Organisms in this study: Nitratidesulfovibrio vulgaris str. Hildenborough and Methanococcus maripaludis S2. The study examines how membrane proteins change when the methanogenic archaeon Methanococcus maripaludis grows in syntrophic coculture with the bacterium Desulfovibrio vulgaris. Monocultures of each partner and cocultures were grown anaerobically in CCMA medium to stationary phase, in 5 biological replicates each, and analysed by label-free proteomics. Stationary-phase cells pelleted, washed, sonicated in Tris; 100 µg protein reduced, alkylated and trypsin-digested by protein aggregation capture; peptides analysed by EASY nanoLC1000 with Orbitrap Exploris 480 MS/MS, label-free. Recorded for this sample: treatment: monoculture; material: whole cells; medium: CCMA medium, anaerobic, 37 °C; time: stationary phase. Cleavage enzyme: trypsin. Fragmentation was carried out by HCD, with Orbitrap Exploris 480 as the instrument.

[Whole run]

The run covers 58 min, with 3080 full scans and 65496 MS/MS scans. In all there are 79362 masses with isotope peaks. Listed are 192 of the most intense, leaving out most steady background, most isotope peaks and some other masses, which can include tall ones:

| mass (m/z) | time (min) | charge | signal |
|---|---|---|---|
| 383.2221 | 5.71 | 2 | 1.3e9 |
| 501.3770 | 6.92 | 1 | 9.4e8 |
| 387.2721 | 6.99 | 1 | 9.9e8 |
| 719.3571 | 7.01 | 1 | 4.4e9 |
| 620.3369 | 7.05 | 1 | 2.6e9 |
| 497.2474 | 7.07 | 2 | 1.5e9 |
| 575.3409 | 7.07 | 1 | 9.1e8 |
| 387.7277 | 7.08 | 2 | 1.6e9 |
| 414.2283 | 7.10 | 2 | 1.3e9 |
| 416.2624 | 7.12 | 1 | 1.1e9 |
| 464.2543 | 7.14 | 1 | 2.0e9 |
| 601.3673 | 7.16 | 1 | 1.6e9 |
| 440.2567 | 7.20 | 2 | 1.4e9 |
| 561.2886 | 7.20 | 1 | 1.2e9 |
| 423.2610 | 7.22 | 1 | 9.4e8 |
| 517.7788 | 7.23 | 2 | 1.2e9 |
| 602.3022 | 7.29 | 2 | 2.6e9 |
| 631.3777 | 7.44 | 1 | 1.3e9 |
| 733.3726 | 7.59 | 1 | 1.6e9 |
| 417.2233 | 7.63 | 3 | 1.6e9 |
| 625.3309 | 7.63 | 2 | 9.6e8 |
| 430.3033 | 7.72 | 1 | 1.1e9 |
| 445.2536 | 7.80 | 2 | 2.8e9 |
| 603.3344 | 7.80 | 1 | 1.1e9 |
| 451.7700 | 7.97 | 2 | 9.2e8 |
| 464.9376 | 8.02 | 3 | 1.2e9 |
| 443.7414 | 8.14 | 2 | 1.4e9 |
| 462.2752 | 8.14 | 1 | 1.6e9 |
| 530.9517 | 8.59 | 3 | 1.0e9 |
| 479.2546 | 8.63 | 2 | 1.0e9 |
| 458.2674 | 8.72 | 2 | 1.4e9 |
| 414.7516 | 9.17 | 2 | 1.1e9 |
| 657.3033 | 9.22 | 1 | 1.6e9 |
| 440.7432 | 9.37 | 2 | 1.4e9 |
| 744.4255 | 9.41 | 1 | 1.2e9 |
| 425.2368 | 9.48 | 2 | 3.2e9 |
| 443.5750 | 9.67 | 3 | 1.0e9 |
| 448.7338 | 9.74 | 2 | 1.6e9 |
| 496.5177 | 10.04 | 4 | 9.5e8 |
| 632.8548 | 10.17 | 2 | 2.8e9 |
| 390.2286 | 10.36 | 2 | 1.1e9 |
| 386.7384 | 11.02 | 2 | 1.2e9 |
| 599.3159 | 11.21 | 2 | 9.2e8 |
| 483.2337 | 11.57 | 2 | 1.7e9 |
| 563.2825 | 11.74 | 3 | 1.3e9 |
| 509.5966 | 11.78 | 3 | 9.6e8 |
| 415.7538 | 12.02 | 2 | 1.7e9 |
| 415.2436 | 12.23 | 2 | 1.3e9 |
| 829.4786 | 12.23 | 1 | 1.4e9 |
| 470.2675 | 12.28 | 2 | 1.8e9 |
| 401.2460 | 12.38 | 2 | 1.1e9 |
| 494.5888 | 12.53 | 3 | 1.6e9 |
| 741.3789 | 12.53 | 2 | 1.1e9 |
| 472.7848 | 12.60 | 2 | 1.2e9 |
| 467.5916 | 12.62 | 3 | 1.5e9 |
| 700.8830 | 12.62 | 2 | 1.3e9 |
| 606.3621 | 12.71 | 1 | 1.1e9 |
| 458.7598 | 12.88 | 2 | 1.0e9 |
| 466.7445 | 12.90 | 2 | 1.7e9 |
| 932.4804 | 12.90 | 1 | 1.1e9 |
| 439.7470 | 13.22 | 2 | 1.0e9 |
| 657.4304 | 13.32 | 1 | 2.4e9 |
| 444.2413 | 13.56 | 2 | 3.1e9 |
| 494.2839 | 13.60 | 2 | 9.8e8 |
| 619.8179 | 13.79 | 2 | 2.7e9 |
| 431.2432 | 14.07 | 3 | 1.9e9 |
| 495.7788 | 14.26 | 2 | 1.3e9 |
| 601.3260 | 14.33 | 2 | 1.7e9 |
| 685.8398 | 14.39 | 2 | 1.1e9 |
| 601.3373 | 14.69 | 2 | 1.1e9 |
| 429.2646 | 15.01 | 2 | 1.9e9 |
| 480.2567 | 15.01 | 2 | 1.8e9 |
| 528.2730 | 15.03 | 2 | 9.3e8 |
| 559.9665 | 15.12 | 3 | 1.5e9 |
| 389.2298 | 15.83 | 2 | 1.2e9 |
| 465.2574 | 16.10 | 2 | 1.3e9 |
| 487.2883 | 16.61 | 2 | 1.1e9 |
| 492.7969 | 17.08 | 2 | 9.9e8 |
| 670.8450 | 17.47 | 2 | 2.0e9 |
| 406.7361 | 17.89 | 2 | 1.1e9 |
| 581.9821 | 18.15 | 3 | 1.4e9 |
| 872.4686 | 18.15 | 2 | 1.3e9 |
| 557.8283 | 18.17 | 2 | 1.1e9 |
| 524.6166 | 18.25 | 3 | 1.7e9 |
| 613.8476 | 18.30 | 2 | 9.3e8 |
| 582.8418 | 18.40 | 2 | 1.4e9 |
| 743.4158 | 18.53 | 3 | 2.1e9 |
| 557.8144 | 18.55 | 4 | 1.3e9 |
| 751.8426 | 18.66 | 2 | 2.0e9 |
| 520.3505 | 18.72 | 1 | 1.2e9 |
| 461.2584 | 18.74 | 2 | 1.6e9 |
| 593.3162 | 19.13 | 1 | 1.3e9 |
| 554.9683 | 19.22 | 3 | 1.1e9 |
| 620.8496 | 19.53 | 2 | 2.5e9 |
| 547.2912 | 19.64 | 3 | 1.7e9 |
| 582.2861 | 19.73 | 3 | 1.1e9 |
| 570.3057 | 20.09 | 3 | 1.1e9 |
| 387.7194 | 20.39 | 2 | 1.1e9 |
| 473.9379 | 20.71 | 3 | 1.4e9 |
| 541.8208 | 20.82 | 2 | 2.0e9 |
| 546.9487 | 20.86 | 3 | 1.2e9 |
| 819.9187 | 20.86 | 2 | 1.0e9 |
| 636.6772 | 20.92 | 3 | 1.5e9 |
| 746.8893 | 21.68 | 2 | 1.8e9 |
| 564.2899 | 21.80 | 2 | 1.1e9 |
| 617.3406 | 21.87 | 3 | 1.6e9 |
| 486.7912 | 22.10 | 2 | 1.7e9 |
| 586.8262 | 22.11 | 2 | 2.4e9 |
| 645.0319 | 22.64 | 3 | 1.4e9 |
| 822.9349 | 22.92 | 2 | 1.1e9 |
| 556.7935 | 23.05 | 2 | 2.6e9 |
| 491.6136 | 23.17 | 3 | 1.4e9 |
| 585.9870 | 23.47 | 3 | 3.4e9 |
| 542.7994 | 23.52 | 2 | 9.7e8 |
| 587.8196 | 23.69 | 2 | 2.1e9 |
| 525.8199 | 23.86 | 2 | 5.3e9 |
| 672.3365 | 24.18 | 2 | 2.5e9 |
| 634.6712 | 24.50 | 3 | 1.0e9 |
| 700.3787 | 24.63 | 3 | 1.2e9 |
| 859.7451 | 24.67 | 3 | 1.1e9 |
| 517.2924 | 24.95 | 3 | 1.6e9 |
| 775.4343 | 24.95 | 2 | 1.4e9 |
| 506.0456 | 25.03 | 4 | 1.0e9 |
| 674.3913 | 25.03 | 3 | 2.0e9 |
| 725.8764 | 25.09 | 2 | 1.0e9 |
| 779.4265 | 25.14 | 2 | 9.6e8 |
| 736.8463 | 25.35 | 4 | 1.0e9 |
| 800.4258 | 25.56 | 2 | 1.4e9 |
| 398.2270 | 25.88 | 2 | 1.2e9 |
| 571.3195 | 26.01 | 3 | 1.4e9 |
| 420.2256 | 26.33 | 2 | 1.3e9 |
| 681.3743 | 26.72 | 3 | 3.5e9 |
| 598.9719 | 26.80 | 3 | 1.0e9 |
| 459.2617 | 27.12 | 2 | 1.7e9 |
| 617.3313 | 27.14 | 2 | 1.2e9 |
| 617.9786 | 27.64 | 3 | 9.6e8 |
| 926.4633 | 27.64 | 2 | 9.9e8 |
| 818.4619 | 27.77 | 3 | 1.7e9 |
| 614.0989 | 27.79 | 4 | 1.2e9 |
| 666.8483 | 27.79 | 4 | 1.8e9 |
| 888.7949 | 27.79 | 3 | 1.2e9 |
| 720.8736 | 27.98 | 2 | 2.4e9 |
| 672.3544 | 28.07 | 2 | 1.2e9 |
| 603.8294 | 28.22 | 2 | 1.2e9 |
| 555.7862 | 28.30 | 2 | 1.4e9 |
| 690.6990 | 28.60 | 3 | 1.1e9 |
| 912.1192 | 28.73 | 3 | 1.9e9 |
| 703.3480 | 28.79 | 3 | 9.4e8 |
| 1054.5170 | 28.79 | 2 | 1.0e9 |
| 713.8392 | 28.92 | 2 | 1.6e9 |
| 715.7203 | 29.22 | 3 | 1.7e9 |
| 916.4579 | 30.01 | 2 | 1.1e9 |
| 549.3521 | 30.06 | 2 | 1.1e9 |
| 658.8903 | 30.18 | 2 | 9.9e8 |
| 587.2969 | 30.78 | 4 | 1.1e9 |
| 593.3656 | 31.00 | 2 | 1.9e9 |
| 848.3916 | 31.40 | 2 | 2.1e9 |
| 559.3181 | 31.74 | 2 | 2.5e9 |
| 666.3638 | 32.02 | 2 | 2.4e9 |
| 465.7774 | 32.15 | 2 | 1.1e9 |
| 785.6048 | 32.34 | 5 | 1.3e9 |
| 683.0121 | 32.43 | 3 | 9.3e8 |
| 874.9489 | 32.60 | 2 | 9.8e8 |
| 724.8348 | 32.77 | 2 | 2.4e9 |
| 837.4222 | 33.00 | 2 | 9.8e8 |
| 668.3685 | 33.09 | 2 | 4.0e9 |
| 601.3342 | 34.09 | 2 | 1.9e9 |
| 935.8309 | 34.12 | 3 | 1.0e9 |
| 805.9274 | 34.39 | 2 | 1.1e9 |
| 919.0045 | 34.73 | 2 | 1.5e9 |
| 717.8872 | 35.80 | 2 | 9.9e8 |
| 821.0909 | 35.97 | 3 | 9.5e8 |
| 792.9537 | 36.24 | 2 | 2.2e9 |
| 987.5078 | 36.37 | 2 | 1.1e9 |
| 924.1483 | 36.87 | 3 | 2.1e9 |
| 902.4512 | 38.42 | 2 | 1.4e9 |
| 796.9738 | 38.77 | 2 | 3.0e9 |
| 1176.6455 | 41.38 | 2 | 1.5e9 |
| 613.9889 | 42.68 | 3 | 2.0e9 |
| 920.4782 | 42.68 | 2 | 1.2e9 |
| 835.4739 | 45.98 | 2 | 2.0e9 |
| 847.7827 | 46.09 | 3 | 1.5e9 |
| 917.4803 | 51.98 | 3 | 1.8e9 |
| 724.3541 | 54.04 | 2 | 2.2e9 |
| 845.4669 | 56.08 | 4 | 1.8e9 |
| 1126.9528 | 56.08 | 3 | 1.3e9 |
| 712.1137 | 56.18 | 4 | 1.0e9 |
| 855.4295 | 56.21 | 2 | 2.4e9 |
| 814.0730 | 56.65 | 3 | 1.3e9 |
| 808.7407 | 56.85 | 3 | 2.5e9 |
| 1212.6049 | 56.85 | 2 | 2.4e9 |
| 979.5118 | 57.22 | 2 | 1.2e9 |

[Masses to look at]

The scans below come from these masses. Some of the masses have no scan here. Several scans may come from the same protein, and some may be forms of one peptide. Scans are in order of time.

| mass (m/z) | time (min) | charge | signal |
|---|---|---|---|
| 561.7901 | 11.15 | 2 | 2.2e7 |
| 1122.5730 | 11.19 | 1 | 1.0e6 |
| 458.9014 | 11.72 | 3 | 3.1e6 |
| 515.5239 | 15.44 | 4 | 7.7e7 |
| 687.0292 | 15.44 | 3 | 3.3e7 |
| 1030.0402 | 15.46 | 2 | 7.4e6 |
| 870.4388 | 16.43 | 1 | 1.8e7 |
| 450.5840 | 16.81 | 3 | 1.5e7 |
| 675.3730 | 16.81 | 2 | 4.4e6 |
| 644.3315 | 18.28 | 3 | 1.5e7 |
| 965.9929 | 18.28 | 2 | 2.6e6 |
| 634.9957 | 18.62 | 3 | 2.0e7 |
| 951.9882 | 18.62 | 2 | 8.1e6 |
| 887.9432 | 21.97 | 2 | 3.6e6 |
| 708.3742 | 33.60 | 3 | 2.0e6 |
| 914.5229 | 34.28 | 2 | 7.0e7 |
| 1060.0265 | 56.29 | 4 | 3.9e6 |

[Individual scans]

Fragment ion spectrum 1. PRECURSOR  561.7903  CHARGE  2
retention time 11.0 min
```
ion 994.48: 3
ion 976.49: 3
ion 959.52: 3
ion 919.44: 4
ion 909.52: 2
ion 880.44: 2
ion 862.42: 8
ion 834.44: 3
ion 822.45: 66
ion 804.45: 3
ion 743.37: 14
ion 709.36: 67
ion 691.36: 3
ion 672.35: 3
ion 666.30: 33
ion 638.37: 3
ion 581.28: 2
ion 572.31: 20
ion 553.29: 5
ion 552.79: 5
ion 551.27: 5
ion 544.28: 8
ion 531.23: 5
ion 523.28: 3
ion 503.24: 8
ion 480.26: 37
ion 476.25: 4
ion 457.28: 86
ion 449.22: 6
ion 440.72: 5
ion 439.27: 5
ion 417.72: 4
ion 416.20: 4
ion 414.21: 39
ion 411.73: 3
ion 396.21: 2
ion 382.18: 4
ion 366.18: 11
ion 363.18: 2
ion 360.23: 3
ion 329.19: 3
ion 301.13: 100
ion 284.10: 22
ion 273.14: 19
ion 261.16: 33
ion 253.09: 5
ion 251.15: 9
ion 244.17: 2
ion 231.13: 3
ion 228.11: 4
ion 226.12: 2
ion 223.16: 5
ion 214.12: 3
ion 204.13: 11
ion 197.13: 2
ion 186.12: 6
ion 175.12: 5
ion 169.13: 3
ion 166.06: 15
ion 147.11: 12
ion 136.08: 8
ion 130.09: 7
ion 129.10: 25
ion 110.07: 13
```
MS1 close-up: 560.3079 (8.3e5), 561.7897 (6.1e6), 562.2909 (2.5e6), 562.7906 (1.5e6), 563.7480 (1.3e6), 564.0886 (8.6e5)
Suggested sequence: YHIHDPVGGK
Probability correct: 0.99
What each peak is: H immonium at 110.07 | y1-H2O at 129.10 | y1-NH3 at 130.09 | Y immonium at 136.08 | y1 at 147.11 | int(PV-CO) at 169.13 | y2-H2O at 186.12 | int(PV) at 197.13 | y2 at 204.13 | int(VGG) at 214.12 | int(HI-CO) at 223.16 | int(HI) at 251.15 | int(HD) at 253.09 | y3 at 261.16 | a2 at 273.14 | b2 at 301.13 | y4 at 360.23 | int(IHD) at 366.18 | b6^2 at 382.18 | b3-H2O at 396.21 | y8^2 at 411.73 | b3 at 414.21 | int(HDPV) at 449.22 | y5 at 457.28 | y9^2 at 480.26 | int(HIHD) at 503.24 | a4 at 523.28 | b4 at 551.27 | y6 at 572.31 | b5 at 666.30 | y7 at 709.36 | y8 at 822.45 | b7 at 862.42 | b8 at 919.44

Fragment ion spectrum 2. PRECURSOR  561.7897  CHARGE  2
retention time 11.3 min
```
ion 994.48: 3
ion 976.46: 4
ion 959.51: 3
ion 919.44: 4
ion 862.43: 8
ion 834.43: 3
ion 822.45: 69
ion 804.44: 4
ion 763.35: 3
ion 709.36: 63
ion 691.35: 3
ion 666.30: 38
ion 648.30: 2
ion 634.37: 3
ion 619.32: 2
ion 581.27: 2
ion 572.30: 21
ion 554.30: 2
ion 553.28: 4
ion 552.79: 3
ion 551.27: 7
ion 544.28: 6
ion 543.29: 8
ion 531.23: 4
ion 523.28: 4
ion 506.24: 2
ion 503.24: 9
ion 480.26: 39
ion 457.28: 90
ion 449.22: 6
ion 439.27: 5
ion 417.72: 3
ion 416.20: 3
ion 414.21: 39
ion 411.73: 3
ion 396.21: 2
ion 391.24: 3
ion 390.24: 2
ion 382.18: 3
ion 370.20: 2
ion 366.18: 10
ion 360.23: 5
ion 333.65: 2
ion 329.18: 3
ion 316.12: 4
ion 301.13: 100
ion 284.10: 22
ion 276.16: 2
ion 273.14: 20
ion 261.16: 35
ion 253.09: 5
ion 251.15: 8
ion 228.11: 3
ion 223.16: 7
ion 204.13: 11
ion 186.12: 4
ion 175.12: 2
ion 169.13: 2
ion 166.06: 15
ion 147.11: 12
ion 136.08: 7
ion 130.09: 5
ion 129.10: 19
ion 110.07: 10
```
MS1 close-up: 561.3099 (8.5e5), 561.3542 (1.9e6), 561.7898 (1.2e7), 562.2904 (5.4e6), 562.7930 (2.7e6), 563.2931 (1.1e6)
Same precursor as scan 1 and at about the same time. The peaks in common include that scan's y3, y4, y5, y6, y7, y8, y8^2 and y9^2.
Suggested sequence: YHIHDPVGGK
Probability correct: 0.99
What each peak is: H immonium at 110.07 | y1-H2O at 129.10 | y1-NH3 at 130.09 | Y immonium at 136.08 | y1 at 147.11 | y2-H2O at 186.12 | y2 at 204.13 | int(HI-CO) at 223.16 | int(HI) at 251.15 | int(HD) at 253.09 | y3 at 261.16 | a2 at 273.14 | b2 at 301.13 | b5^2 at 333.65 | y4 at 360.23 | int(IHD) at 366.18 | b6^2 at 382.18 | b3-H2O at 396.21 | y8^2 at 411.73 | b3 at 414.21 | int(HDPV) at 449.22 | y5 at 457.28 | y9^2 at 480.26 | int(HIHD) at 503.24 | a4 at 523.28 | b4 at 551.27 | parent-H2O^2 at 552.79 | parent-NH3^2 at 553.28 | y6-H2O at 554.30 | y6 at 572.30 | b5 at 666.30 | y7-H2O at 691.35 | y7 at 709.36 | b6 at 763.35 | y8-H2O at 804.44 | y8 at 822.45 | a7 at 834.43 | b7 at 862.43 | b8 at 919.44 | y9 at 959.51 | b9 at 976.46

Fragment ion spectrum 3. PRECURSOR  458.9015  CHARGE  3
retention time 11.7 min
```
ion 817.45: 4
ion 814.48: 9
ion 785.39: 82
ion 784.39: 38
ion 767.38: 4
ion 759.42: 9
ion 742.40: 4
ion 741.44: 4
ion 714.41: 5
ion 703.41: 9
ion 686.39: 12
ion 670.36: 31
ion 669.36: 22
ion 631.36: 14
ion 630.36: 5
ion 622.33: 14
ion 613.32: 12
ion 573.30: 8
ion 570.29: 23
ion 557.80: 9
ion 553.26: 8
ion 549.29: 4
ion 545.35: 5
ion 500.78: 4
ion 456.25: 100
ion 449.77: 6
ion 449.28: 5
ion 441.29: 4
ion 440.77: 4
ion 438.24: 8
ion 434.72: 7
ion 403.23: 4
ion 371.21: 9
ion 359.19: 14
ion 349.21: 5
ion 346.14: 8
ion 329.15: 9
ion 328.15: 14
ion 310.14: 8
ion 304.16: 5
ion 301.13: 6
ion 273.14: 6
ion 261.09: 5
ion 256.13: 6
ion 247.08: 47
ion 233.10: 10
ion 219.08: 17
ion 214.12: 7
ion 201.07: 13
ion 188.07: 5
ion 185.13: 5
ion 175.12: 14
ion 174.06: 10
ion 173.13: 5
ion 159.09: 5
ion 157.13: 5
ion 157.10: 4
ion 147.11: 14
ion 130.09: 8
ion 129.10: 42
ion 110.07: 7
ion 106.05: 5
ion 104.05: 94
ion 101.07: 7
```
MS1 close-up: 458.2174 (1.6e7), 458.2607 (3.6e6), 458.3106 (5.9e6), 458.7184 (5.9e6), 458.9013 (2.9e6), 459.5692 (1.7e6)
Suggested sequence: MENWKLSHTTK
Probability correct: 0.99
What each peak is: M immonium at 104.05 | H immonium at 110.07 | y1-H2O at 129.10 | y1-NH3 at 130.09 | y1 at 147.11 | W immonium at 159.09 | a2 at 233.10 | b2 at 261.09 | y3 at 349.21 | y8^2 at 500.78 | y9-NH3^2 at 549.29 | y9^2 at 557.80 | y5 at 573.30 | y10-H2O^2 at 613.32 | y10^2 at 622.33 | y6-NH3 at 669.36 | y6 at 686.39 | b6-H2O at 784.39 | y7 at 814.48
Looks chimeric with: MDVNPPDK, 2+, precursor 458.22. Ions: b2 at 247.08 | b3 at 346.14 | y3 at 359.19 | y4 at 456.25 | y5 at 570.29

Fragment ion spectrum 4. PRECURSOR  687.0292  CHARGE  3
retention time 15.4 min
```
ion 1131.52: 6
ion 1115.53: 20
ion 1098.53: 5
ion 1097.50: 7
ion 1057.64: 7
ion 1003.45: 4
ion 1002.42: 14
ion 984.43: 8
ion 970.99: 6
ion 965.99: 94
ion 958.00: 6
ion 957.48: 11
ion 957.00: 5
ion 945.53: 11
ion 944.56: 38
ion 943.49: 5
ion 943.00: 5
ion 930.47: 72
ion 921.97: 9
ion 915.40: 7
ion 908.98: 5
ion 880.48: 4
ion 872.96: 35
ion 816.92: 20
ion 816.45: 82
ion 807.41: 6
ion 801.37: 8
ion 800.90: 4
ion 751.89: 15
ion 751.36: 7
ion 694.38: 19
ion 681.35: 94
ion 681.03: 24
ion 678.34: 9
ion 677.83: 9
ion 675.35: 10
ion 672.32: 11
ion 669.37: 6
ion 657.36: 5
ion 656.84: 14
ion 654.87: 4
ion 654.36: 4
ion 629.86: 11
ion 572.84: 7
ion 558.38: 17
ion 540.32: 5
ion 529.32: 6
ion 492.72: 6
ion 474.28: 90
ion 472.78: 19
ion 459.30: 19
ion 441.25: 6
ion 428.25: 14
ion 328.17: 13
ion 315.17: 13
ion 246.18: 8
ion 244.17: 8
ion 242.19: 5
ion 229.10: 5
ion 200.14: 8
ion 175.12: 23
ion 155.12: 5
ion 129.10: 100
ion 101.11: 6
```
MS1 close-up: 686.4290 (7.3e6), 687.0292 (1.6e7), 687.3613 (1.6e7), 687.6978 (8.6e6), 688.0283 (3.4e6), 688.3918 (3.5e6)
Suggested sequence: KADIEDENSLKEEVGVKR
Probability correct: 0.99
What each peak is: a1 at 101.11 | y1 at 175.12 | b2 at 200.14 | int(LK) at 242.19 | b3 at 315.17 | b4 at 428.25 | y4 at 459.30 | y8^2 at 472.78 | b9-H2O^2 at 492.72 | y9^2 at 529.32 | y5 at 558.38 | y10^2 at 572.84 | y11^2 at 629.86 | b6 at 672.32 | b12-H2O^2 at 677.83 | b12-H2O^2 M+1 at 678.34 | parent-H2O^3 at 681.03 | parent-NH3^3 at 681.35 | y12^2 at 694.38 | b13^2 at 751.36 | y13^2 at 751.89 | b14^2 at 800.90 | b7 at 801.37 | y14-H2O^2 at 807.41 | y7 at 816.45 | y15^2 at 872.96 | b8 at 915.40 | y16-NH3^2 at 921.97 | y16^2 at 930.47 | y8 at 944.56 | y17-H2O^2 at 957.00 | y17-NH3^2 at 957.48 | y17^2 at 965.99 | b9-H2O at 984.43 | b9 at 1002.42 | y9 at 1057.64 | b10-H2O at 1097.50 | b10 at 1115.53

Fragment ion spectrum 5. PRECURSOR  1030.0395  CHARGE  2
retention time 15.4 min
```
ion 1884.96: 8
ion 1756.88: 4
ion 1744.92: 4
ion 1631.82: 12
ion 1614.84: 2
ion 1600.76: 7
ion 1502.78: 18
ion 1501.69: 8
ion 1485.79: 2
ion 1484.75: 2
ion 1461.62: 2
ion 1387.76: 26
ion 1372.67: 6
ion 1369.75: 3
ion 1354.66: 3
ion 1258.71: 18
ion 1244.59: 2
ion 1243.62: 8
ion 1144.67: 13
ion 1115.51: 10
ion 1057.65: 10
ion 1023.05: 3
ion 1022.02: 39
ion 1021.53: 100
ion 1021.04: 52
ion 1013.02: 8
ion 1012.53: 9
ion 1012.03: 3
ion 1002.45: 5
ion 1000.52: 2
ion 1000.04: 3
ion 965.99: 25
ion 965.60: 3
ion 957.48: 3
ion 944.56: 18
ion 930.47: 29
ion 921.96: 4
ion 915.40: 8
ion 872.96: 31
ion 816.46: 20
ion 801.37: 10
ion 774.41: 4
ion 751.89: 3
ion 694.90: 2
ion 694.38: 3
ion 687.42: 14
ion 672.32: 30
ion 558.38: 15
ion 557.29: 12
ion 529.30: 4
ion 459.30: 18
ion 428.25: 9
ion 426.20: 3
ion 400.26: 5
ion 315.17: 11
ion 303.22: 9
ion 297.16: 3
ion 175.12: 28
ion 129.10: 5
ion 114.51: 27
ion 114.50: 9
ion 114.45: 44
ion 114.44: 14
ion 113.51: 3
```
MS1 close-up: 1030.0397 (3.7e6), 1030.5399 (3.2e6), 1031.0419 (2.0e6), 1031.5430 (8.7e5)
Same neutral mass as scan 4, at another charge and at about the same time. Shared peaks include that scan's y7, y8, y9, y12^2, y13^2, y15^2, y16^2 and y17^2.
Suggested sequence: KADIEDENSLKEEVGVKR
Probability correct: 0.99
What each peak is: y1 at 175.12 | b3-H2O at 297.16 | y2 at 303.22 | b3 at 315.17 | a4 at 400.26 | b4 at 428.25 | y4 at 459.30 | a5 at 529.30 | b5 at 557.29 | y5 at 558.38 | b6 at 672.32 | y6 at 687.42 | y12^2 at 694.38 | y13^2 at 751.89 | b7 at 801.37 | y7 at 816.46 | y15^2 at 872.96 | b8 at 915.40 | y16-NH3^2 at 921.96 | y16^2 at 930.47 | y8 at 944.56 | y17-NH3^2 at 957.48 | y17^2 at 965.99 | b9 at 1002.45 | parent-H2O^2 at 1021.04 | parent-NH3^2 at 1021.53 | y9 at 1057.65 | b10 at 1115.51 | y10 at 1144.67 | b11 at 1243.62 | y11 at 1258.71 | b12-H2O at 1354.66 | y12-H2O at 1369.75 | b12 at 1372.67 | y12 at 1387.76 | y13-H2O at 1484.75 | b13 at 1501.69 | y13 at 1502.78 | b14 at 1600.76 | y14 at 1631.82 | y15 at 1744.92 | b16 at 1756.88 | b17 at 1884.96

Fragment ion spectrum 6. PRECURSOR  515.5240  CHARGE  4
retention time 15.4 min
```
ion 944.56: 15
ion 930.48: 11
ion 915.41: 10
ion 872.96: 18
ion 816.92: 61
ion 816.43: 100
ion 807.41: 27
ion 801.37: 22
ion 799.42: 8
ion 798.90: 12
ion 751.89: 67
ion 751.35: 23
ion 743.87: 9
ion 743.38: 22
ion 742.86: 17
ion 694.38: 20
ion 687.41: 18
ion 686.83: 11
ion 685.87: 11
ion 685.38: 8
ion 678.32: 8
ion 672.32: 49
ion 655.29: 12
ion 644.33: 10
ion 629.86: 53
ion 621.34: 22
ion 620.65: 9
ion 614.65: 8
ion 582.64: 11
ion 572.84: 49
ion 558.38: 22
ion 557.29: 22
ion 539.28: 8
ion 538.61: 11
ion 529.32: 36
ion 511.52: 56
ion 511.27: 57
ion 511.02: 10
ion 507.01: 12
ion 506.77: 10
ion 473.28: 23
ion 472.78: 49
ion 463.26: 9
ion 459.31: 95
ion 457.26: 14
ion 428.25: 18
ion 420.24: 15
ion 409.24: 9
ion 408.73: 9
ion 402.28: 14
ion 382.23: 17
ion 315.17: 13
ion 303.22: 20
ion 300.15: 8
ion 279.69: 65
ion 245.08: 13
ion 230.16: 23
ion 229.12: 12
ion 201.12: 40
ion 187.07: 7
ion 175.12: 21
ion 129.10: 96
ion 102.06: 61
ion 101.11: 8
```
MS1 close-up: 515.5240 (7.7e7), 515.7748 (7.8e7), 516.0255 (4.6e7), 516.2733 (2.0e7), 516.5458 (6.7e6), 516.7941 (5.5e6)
The same neutral mass as scan 4, in a different charge state and at about the same time. The peaks in common include scan 4's y8^2, y9^2, y10^2, y11^2, y12^2, y13^2, y15^2 and y16^2.
Suggested sequence: KADIEDENSLKEEVGVKR
Probability correct: 0.99
What each peak is: a1 at 101.11 | E immonium at 102.06 | y1 at 175.12 | int(AD) at 187.07 | int(SL) at 201.12 | int(DI) at 229.12 | y4^2 at 230.16 | int(ED) at 245.08 | y5^2 at 279.69 | y2 at 303.22 | b3 at 315.17 | y10^3 at 382.23 | y3 at 402.28 | y7^2 at 408.73 | y11^3 at 420.24 | b4 at 428.25 | y4 at 459.31 | y12^3 at 463.26 | y8^2 at 472.78 | parent-H2O^4 at 511.02 | parent-NH3^4 at 511.27 | parent-NH3^4 M+1 at 511.52 | y9^2 at 529.32 | b5-H2O at 539.28 | b5 at 557.29 | y5 at 558.38 | y10^2 at 572.84 | y16^3 at 620.65 | y11-NH3^2 at 621.34 | y11^2 at 629.86 | y17^3 at 644.33 | b6-NH3 at 655.29 | b6 at 672.32 | b12-NH3^2 at 678.32 | y12-H2O^2 at 685.38 | y12-NH3^2 at 685.87 | b12^2 at 686.83 | y6 at 687.41 | y12^2 at 694.38 | y13-NH3^2 at 743.38 | b13^2 at 751.35 | y13^2 at 751.89 | y7-NH3 at 799.42 | b7 at 801.37 | y14-H2O^2 at 807.41 | y14^2 at 816.43 | y15^2 at 872.96 | b8 at 915.41 | y16^2 at 930.48 | y8 at 944.56

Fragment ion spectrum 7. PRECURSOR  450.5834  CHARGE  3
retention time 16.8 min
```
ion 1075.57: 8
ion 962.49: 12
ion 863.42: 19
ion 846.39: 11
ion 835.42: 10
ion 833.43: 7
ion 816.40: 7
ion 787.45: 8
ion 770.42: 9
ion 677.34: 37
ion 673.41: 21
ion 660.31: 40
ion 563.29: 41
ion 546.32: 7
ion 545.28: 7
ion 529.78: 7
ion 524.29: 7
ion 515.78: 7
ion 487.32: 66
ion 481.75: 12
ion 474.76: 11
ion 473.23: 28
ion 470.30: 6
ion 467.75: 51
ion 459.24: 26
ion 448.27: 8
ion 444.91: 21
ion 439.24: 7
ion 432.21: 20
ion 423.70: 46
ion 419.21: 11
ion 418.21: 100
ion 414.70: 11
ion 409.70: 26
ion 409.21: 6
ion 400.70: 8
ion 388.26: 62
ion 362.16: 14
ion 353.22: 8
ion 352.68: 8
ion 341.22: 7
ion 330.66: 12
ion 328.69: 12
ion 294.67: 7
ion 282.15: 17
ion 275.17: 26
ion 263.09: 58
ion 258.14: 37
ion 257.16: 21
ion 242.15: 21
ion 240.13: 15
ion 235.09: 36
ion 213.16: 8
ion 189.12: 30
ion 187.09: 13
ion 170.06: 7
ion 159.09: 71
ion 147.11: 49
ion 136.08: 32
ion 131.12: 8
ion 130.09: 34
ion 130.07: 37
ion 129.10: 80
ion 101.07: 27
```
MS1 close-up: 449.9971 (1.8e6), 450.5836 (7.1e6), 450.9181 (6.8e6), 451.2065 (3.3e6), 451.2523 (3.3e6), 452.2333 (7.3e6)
Suggested sequence: RKYDNWVLQK
Probability correct: 0.99
What each peak is: Q immonium at 101.07 | y1-H2O at 129.10 | y1-NH3 at 130.09 | Y immonium at 136.08 | y1 at 147.11 | W immonium at 159.09 | int(VL) at 213.16 | int(LQ) at 242.15 | y2-H2O at 257.16 | y2-NH3 at 258.14 | y2 at 275.17 | b4^2 at 282.15 | y5-NH3^2 at 328.69 | b5-NH3^2 at 330.66 | int(VLQ) at 341.22 | y3 at 388.26 | b6-NH3^2 at 423.70 | b6^2 at 432.21 | parent-NH3^3 at 444.91 | b3 at 448.27 | y4-NH3 at 470.30 | b7-NH3^2 at 473.23 | b7^2 at 481.75 | y4 at 487.32 | b8-NH3^2 at 529.78 | b4-H2O at 545.28 | b4 at 563.29 | b5-NH3 at 660.31 | y5 at 673.41 | b5 at 677.34 | y6-NH3 at 770.42 | y6 at 787.45 | a6 at 835.42 | b6-NH3 at 846.39 | b6 at 863.42 | b7 at 962.49 | b8 at 1075.57

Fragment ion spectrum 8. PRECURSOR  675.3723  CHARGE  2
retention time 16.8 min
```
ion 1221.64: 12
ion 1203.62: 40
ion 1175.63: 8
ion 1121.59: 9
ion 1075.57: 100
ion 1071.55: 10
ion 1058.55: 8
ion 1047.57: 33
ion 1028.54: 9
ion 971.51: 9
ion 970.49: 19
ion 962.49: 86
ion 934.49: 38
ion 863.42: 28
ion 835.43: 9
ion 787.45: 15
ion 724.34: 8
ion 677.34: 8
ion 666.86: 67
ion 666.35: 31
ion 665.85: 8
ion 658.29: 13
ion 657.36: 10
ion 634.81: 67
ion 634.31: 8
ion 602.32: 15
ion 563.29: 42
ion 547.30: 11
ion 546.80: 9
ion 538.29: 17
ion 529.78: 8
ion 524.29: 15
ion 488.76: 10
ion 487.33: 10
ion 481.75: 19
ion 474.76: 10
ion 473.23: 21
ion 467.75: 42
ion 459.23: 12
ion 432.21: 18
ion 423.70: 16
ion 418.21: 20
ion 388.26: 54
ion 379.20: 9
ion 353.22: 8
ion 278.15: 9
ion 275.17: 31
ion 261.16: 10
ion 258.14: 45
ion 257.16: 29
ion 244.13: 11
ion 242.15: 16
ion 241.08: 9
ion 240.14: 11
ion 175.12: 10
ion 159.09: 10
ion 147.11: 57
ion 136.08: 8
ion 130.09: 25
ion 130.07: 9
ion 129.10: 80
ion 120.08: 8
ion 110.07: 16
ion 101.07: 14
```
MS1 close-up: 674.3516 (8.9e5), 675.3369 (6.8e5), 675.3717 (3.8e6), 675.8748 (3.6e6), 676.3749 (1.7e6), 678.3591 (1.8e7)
The same neutral mass as scan 7, in a different charge state and at about the same time. Recurring here: that scan's b7, b7^2, b8, y1, y2, y3, y4 and y6.
Suggested sequence: RKYDNWVLQK
Probability correct: 0.99
What each peak is: Q immonium at 101.07 | y1-H2O at 129.10 | y1-NH3 at 130.09 | Y immonium at 136.08 | y1 at 147.11 | W immonium at 159.09 | int(LQ) at 242.15 | y2-H2O at 257.16 | y2-NH3 at 258.14 | y2 at 275.17 | y3 at 388.26 | b6-NH3^2 at 423.70 | b6^2 at 432.21 | b7-NH3^2 at 473.23 | b7^2 at 481.75 | y4 at 487.33 | b8-NH3^2 at 529.78 | b8^2 at 538.29 | b4 at 563.29 | b9^2 at 602.32 | parent-NH3^2 at 666.86 | b5 at 677.34 | y6 at 787.45 | a6 at 835.43 | b6 at 863.42 | a7 at 934.49 | b7 at 962.49 | a8 at 1047.57 | b8-NH3 at 1058.55 | b8 at 1075.57 | y9-H2O at 1175.63 | b9 at 1203.62

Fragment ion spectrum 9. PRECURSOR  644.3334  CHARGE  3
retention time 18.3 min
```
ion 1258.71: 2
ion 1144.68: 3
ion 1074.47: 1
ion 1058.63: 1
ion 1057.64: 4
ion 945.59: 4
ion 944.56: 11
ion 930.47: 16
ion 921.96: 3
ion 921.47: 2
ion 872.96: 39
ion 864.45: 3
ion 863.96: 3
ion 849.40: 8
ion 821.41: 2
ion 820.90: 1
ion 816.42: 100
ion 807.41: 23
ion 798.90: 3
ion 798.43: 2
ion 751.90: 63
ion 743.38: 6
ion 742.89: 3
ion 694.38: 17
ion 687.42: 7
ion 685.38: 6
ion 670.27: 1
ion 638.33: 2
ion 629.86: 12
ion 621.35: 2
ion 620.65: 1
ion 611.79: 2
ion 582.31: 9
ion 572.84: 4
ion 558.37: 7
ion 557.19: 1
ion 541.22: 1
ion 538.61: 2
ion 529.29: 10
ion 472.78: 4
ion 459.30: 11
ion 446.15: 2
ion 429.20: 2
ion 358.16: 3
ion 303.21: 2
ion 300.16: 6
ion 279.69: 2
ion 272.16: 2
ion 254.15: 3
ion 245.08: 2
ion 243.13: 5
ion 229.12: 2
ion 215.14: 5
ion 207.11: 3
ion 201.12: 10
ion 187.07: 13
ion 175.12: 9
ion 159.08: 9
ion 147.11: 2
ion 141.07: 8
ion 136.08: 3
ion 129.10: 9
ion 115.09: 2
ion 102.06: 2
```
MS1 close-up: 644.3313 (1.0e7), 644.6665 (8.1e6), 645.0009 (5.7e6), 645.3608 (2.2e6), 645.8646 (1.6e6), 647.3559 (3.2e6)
Compared with scan 5, the neutral mass is about 128.09 Da lighter. Recurring here: that scan's y8, y9, y10, y11, y12^2, y13^2, y15^2 and y16^2. Shifted by that mass: scan 5's b4 to 300.16 (b3 here), b5 to 429.20 (b4 here).
Suggested sequence: ADIEDENSLKEEVGVKR
Probability correct: 0.99
What each peak is: E immonium at 102.06 | a2 at 159.08 | y1 at 175.12 | b2 at 187.07 | int(SL) at 201.12 | int(IE-CO) at 215.14 | int(DI) at 229.12 | int(IE) at 243.13 | int(ED) at 245.08 | a3 at 272.16 | y5^2 at 279.69 | b3 at 300.16 | y2 at 303.21 | int(DIE) at 358.16 | b4 at 429.20 | int(DENS) at 446.15 | y4 at 459.30 | y8^2 at 472.78 | y5 at 558.37 | y10^2 at 572.84 | y15^3 at 582.31 | y16^3 at 620.65 | y11-NH3^2 at 621.35 | y11^2 at 629.86 | parent-H2O^3 at 638.33 | y12-H2O^2 at 685.38 | y6 at 687.42 | y12^2 at 694.38 | y13-H2O^2 at 742.89 | y13-NH3^2 at 743.38 | y13^2 at 751.90 | y14-H2O^2 at 807.41 | y14^2 at 816.42 | y15-H2O^2 at 863.96 | y15-NH3^2 at 864.45 | y15^2 at 872.96 | y16-H2O^2 at 921.47 | y16-NH3^2 at 921.96 | y16^2 at 930.47 | y8 at 944.56 | y9 at 1057.64 | y10 at 1144.68 | y11 at 1258.71

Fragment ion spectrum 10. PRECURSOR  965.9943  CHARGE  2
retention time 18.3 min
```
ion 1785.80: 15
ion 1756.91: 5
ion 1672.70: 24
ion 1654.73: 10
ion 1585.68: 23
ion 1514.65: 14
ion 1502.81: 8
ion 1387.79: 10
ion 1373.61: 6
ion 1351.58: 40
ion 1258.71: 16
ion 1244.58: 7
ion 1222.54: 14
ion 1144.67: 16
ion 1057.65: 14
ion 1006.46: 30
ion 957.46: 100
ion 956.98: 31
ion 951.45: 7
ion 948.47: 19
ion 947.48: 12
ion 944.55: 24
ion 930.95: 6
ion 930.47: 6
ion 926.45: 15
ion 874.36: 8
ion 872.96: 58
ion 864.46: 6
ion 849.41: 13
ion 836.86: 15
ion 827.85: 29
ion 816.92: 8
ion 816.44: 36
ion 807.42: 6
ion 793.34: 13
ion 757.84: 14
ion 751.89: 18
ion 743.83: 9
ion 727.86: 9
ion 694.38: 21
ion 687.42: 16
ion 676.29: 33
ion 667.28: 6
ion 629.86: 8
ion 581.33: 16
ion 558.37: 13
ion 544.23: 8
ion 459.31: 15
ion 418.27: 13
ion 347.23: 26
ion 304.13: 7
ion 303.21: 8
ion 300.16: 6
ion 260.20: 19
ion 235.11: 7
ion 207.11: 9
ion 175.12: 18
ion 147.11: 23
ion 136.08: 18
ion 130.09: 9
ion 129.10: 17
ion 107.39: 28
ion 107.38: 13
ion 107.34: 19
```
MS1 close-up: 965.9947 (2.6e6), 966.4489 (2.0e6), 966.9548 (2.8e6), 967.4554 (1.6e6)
The same neutral mass as scan 9, at another charge and at about the same time. The peaks in common include that scan's y9, y10, y11, y11^2, y12^2, y13^2, y15^2 and y16^2.
Suggested sequence: ADIEDENSLKEEVGVKR
Probability correct: 0.99
What each peak is: y1 at 175.12 | b3 at 300.16 | y2 at 303.21 | y4 at 459.31 | b5 at 544.23 | y5 at 558.37 | y11^2 at 629.86 | y6 at 687.42 | y12^2 at 694.38 | y13^2 at 751.89 | y14-H2O^2 at 807.42 | y7 at 816.44 | y15^2 at 872.96 | y16^2 at 930.47 | y8 at 944.55 | parent-H2O^2 at 956.98 | parent-NH3^2 at 957.46 | y9 at 1057.65 | y10 at 1144.67 | b11 at 1244.58 | y11 at 1258.71 | b12 at 1373.61 | y13 at 1502.81
Looks chimeric with: AYGGEVSRADSEEYASIK, 2+, precursor 966.45. Ions: y1 at 147.11 | b2 at 235.11 | y2 at 260.20 | y3 at 347.23 | y4 at 418.27 | y5 at 581.33 | y8 at 926.45 | b10 at 1006.46 | b12 at 1222.54 | b13 at 1351.58 | b14 at 1514.65 | b15 at 1585.68 | b16 at 1672.70 | b17 at 1785.80

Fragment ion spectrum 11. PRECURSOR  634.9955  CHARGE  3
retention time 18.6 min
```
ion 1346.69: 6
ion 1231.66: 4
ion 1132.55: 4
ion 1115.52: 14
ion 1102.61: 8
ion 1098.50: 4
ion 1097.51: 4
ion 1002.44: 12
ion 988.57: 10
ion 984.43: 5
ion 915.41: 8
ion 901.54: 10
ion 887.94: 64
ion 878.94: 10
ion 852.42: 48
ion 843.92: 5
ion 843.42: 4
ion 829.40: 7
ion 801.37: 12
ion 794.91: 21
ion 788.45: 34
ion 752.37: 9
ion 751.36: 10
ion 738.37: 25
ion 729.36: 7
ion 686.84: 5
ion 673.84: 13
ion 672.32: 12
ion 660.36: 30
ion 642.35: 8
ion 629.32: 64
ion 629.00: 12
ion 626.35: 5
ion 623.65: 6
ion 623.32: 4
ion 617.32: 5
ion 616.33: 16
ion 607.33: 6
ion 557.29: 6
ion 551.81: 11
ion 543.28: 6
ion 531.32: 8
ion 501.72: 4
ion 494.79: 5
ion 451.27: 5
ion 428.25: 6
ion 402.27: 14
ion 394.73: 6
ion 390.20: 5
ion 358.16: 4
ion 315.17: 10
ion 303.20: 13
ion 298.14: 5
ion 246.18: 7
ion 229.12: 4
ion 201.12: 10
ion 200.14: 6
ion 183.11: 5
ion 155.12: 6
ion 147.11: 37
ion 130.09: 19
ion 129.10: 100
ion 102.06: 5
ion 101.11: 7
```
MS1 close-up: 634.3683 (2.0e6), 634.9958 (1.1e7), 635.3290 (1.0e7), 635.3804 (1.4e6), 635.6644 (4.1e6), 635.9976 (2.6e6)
Compared with scan 5, this peptide measures about 156.10 Da lighter. The peaks in common include scan 5's b3, b4, b5, b6, b7, b8, b9 and b10. Shifted by that mass: scan 5's y2 to 147.11 (y1 here), y4 to 303.20 (y3 here), y5 to 402.27 (y4 here), y6 to 531.32 (y5 here), y7 to 660.36 (y6 here).
Suggested sequence: KADIEDENSLKEEVGVK
Probability correct: 0.99
What each peak is: a1 at 101.11 | E immonium at 102.06 | y1-H2O at 129.10 | y1-NH3 at 130.09 | y1 at 147.11 | b2-NH3 at 183.11 | b2 at 200.14 | int(SL) at 201.12 | int(DI) at 229.12 | y2 at 246.18 | b3-NH3 at 298.14 | y3 at 303.20 | b3 at 315.17 | int(DIE) at 358.16 | y7^2 at 394.73 | y4 at 402.27 | b4 at 428.25 | y8^2 at 451.27 | y9^2 at 494.79 | b9^2 at 501.72 | y5 at 531.32 | y10^2 at 551.81 | b5 at 557.29 | y11-H2O^2 at 607.33 | y11^2 at 616.33 | parent-H2O^3 at 629.00 | parent-NH3^3 at 629.32 | y6-H2O at 642.35 | y6 at 660.36 | b6 at 672.32 | y12^2 at 673.84 | b12^2 at 686.84 | y13-H2O^2 at 729.36 | y13^2 at 738.37 | b13^2 at 751.36 | y7 at 788.45 | y14^2 at 794.91 | b7 at 801.37 | b15^2 at 829.40 | y15-H2O^2 at 843.42 | y15-NH3^2 at 843.92 | y15^2 at 852.42 | b16^2 at 878.94 | y16^2 at 887.94 | y8 at 901.54 | b8 at 915.41 | b9-H2O at 984.43 | y9 at 988.57 | b9 at 1002.44 | b10-H2O at 1097.51 | b10-NH3 at 1098.50 | y10 at 1102.61 | b10 at 1115.52 | y11 at 1231.66 | y12 at 1346.69

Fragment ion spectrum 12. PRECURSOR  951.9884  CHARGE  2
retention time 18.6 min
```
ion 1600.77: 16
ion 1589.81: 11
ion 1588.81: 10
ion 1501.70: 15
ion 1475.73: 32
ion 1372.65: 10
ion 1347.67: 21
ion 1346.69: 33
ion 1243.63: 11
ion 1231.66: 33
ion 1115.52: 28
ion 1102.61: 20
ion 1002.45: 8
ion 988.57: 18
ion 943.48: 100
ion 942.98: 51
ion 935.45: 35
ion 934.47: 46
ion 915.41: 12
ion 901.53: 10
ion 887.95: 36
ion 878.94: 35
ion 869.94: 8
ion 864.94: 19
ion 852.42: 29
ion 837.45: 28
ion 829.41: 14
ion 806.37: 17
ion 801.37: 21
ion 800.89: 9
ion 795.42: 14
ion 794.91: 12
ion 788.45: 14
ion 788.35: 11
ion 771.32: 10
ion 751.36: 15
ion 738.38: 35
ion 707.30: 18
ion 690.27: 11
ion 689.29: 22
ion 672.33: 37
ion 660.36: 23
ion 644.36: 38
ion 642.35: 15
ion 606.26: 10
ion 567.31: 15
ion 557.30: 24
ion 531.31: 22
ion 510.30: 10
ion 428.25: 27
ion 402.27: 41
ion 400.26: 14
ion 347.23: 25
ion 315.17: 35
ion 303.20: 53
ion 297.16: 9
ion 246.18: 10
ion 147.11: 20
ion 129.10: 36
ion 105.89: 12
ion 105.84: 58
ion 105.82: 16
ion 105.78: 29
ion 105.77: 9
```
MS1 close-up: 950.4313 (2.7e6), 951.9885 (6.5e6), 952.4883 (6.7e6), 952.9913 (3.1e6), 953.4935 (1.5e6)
The same neutral mass as scan 11, in a different charge state and at about the same time. Recurring here: that scan's y9, y10, y11, y12, y13^2, y14^2, y15^2 and y16^2.
Suggested sequence: KADIEDENSLKEEVGVK
Probability correct: 0.99
What each peak is: y1-H2O at 129.10 | y1 at 147.11 | y2 at 246.18 | b3-H2O at 297.16 | y3 at 303.20 | b3 at 315.17 | a4 at 400.26 | y4 at 402.27 | b4 at 428.25 | y5 at 531.31 | b5 at 557.30 | y6-H2O at 642.35 | y6 at 660.36 | b6 at 672.33 | y13^2 at 738.38 | b13^2 at 751.36 | y7 at 788.45 | y14^2 at 794.91 | y14^2 M+1 at 795.42 | b14^2 at 800.89 | b7 at 801.37 | b15^2 at 829.41 | y15^2 at 852.42 | b16-H2O^2 at 869.94 | b16^2 at 878.94 | y16^2 at 887.95 | y8 at 901.53 | b8 at 915.41 | parent-H2O^2 at 942.98 | parent-NH3^2 at 943.48 | y9 at 988.57 | b9 at 1002.45 | y10 at 1102.61 | b10 at 1115.52 | y11 at 1231.66 | b11 at 1243.63 | y12 at 1346.69 | b12 at 1372.65 | y13 at 1475.73 | b13 at 1501.70 | y14 at 1588.81 | y14 M+1 at 1589.81 | b14 at 1600.77

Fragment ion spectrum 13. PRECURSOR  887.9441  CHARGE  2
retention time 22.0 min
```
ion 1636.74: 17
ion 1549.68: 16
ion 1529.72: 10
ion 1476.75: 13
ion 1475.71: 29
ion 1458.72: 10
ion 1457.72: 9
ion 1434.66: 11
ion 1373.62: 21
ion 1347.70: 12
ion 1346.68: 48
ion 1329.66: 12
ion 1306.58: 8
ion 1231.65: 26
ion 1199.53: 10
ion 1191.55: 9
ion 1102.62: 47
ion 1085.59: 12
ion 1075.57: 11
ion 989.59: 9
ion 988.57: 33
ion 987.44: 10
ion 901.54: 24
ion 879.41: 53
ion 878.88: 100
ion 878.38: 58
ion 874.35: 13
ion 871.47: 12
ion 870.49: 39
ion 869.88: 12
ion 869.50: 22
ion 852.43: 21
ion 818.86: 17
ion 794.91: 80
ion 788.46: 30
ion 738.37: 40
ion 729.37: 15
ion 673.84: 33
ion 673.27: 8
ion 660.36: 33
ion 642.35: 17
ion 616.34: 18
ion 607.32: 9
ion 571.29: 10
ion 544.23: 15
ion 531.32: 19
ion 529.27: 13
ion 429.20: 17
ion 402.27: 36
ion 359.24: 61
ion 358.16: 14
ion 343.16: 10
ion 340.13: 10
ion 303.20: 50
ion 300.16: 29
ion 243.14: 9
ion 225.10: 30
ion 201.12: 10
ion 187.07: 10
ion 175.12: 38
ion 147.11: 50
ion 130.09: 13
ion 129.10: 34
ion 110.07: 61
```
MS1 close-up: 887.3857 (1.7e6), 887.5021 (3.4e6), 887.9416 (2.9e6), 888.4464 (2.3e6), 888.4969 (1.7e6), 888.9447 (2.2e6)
Compared with scan 12, this peptide measures about 128.09 Da lighter. Shared peaks include scan 12's y9, y10, y11, y12, y13, y13^2, y14^2 and y15^2. Shifted by that mass: that scan's b3 to 187.07 (b2 here), b4 to 300.16 (b3 here), b5 to 429.20 (b4 here), b6 to 544.23 (b5 here), b7 to 673.27 (b6 here).
Suggested sequence: ADIEDENSLKEEVGVK
Probability correct: 0.99
What each peak is: y1-H2O at 129.10 | y1-NH3 at 130.09 | y1 at 147.11 | b2 at 187.07 | int(SL) at 201.12 | int(IE) at 243.14 | b3 at 300.16 | y3 at 303.20 | int(DIE) at 358.16 | y4 at 402.27 | b4 at 429.20 | y5 at 531.32 | b5 at 544.23 | y11-H2O^2 at 607.32 | y11^2 at 616.34 | y6-H2O at 642.35 | y6 at 660.36 | b6 at 673.27 | y12^2 at 673.84 | y13-H2O^2 at 729.37 | y13^2 at 738.37 | y7 at 788.46 | y14^2 at 794.91 | y15^2 at 852.43 | b8 at 874.35 | parent-NH3^2 at 879.41 | y8 at 901.54 | b9 at 987.44 | y9 at 988.57 | y10-NH3 at 1085.59 | y10 at 1102.62 | y11 at 1231.65 | y12-NH3 at 1329.66 | y12 at 1346.68 | b12 at 1373.62 | y13-H2O at 1457.72 | y13-NH3 at 1458.72 | y13 at 1475.71 | b14 at 1529.72

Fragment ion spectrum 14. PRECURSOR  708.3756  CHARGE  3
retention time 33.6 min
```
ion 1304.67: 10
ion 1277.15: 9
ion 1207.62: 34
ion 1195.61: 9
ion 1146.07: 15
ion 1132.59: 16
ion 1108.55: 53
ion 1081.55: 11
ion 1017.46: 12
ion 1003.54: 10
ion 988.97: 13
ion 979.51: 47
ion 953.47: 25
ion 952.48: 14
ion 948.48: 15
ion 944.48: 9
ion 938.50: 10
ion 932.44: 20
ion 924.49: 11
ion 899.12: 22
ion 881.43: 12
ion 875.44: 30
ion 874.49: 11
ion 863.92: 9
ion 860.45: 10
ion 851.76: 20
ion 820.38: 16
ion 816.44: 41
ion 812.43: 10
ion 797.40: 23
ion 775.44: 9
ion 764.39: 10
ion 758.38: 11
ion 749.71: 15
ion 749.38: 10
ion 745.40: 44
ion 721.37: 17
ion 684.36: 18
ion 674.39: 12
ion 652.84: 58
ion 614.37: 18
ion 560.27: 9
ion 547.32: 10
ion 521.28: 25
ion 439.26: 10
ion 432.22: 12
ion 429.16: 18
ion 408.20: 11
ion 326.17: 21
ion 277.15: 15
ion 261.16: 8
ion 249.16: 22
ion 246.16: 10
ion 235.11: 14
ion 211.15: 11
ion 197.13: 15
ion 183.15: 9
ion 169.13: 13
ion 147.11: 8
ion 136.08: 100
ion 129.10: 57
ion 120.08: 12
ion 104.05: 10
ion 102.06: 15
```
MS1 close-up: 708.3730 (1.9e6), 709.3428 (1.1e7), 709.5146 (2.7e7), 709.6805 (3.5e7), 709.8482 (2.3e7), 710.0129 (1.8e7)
Suggested sequence: SGLAGNDKELSLYDLATVTR
Probability correct: 0.60
Lower-ranked matches: none of these (confidence 0.40)
What each peak is: E immonium at 102.06 | Y immonium at 136.08 | y5 at 547.32 | y7 at 775.44 | y14^2 at 812.43 | y15-H2O^2 at 860.45 | y17-H2O^2 at 924.49 | y8 at 938.50
Looks chimeric with: MFKTEPFIEESIEEIRK, 3+, precursor 709.37. Ions: y1 at 147.11 | y7 at 874.49 | b7 at 881.43 | y8 at 1003.54 | y9 at 1132.59

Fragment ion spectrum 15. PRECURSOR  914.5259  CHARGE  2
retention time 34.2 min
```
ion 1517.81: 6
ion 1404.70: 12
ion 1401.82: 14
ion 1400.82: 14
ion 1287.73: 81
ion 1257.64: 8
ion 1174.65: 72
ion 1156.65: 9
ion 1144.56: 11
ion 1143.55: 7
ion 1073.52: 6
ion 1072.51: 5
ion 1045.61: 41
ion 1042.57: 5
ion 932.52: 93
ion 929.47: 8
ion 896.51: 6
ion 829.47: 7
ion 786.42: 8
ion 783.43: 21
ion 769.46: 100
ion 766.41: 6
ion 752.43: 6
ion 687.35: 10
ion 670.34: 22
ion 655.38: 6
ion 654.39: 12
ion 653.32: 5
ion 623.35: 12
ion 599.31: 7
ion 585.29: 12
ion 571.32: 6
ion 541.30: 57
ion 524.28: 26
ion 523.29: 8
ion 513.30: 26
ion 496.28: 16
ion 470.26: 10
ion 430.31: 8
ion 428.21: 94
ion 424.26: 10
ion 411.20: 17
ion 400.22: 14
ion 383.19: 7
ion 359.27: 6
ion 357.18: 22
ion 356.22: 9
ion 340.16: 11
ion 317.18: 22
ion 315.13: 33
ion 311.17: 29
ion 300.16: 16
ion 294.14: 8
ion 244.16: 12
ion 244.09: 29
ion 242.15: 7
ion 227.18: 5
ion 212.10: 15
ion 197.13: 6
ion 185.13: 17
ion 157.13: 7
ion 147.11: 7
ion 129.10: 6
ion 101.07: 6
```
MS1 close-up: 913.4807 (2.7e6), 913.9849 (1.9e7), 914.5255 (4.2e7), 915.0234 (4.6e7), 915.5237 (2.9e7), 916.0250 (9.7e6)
Suggested sequence: IADQIIEIYPNQALVK
Probability correct: 0.90
What each peak is: Q immonium at 101.07 | y1-H2O at 129.10 | y1 at 147.11 | a2 at 157.13 | b2 at 185.13 | int(II) at 227.18 | int(QI) at 242.15 | int(DQ) at 244.09 | b3 at 300.16 | int(ADQ) at 315.13 | int(PNQ) at 340.16 | int(IIE) at 356.22 | int(DQI) at 357.18 | y3 at 359.27 | a4 at 400.22 | int(PNQA) at 411.20 | b4 at 428.21 | a5 at 513.30 | b5-H2O at 523.29 | int(PNQAL) at 524.28 | b5 at 541.30 | int(PNQALV) at 623.35 | b6 at 654.39 | y6-NH3 at 655.38 | y7-NH3 at 752.43 | b7-NH3 at 766.41 | y7 at 769.46 | b7 at 783.43 | b8 at 896.51 | y8 at 932.52 | y9 at 1045.61 | y10 at 1174.65 | y11 at 1287.73 | y12 at 1400.82 | y12 M+1 at 1401.82
Looks chimeric with: NPVIFLADEPTGTLDPK, 2+, precursor 913.98. Ions: b2 at 212.10 | y2 at 244.16 | b3 at 311.17 | b4 at 424.26 | b5 at 571.32 | y11 at 1143.55

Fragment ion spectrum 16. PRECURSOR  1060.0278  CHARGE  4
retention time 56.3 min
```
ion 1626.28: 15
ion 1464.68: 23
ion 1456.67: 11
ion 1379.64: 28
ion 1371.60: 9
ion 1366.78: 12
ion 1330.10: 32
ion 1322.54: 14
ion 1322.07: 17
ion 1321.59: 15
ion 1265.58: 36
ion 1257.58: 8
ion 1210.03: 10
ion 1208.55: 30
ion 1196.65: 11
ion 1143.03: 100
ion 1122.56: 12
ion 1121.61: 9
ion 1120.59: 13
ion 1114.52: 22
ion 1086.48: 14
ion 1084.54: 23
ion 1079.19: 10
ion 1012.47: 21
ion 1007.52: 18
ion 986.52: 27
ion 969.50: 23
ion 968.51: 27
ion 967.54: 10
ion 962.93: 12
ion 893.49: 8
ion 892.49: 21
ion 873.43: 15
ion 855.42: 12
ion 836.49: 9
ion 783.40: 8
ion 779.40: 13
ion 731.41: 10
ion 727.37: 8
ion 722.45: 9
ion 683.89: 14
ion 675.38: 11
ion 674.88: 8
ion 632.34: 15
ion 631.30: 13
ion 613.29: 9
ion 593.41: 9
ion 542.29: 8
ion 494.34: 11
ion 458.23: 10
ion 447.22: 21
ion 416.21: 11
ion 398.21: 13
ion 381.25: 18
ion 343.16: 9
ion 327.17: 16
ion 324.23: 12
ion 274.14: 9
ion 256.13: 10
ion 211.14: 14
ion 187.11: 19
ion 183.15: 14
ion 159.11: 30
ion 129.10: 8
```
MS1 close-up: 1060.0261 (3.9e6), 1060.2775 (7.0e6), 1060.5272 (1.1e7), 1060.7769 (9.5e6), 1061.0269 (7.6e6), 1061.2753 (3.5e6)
Suggested sequence: not identified

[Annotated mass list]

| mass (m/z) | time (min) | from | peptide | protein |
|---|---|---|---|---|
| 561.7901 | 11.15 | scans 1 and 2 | YHIHDPVGGK | Conserved hypothetical archaeal protein (Q6M0U1) |
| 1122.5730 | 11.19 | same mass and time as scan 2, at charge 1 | YHIHDPVGGK | Conserved hypothetical archaeal protein (Q6M0U1) |
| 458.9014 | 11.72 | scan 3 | MENWKLSHTTK | Conserved hypothetical archaeal protein (Q6M0U1) |
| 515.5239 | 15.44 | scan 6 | KADIEDENSLKEEVGVKR | Conserved hypothetical archaeal protein (Q6M0U1) |
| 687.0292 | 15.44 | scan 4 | KADIEDENSLKEEVGVKR | Conserved hypothetical archaeal protein (Q6M0U1) |
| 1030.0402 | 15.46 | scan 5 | KADIEDENSLKEEVGVKR | Conserved hypothetical archaeal protein (Q6M0U1) |
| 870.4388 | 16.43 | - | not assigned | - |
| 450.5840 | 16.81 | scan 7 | RKYDNWVLQK | Conserved hypothetical archaeal protein (Q6M0U1) |
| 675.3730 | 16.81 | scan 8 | RKYDNWVLQK | Conserved hypothetical archaeal protein (Q6M0U1) |
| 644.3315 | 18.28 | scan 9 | ADIEDENSLKEEVGVKR | Conserved hypothetical archaeal protein (Q6M0U1) |
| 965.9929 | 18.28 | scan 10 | ADIEDENSLKEEVGVKR | Conserved hypothetical archaeal protein (Q6M0U1) |
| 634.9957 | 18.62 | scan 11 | KADIEDENSLKEEVGVK | Conserved hypothetical archaeal protein (Q6M0U1) |
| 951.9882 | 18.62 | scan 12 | KADIEDENSLKEEVGVK | Conserved hypothetical archaeal protein (Q6M0U1) |
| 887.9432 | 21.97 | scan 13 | ADIEDENSLKEEVGVK | Conserved hypothetical archaeal protein (Q6M0U1) |
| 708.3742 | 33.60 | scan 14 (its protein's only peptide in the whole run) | SGLAGNDKELSLYDLATVTR (uncertain) | fmdA, if the peptide is right (rests on one peptide) |
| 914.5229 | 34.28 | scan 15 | IADQIIEIYPNQALVK | Conserved hypothetical archaeal protein (Q6M0U1) |
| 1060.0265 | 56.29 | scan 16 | not assigned | - |

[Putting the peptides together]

- Scans 1, 2, 3, 4, 5, 6, 7, 8, 9, 10, 11, 12, 13 and 15: 8 peptides of Conserved hypothetical archaeal protein (MMP0177, Q6M0U1). These scans cover residues 1-11, 18-33, 47-73 and 110-119 of its 119 residues.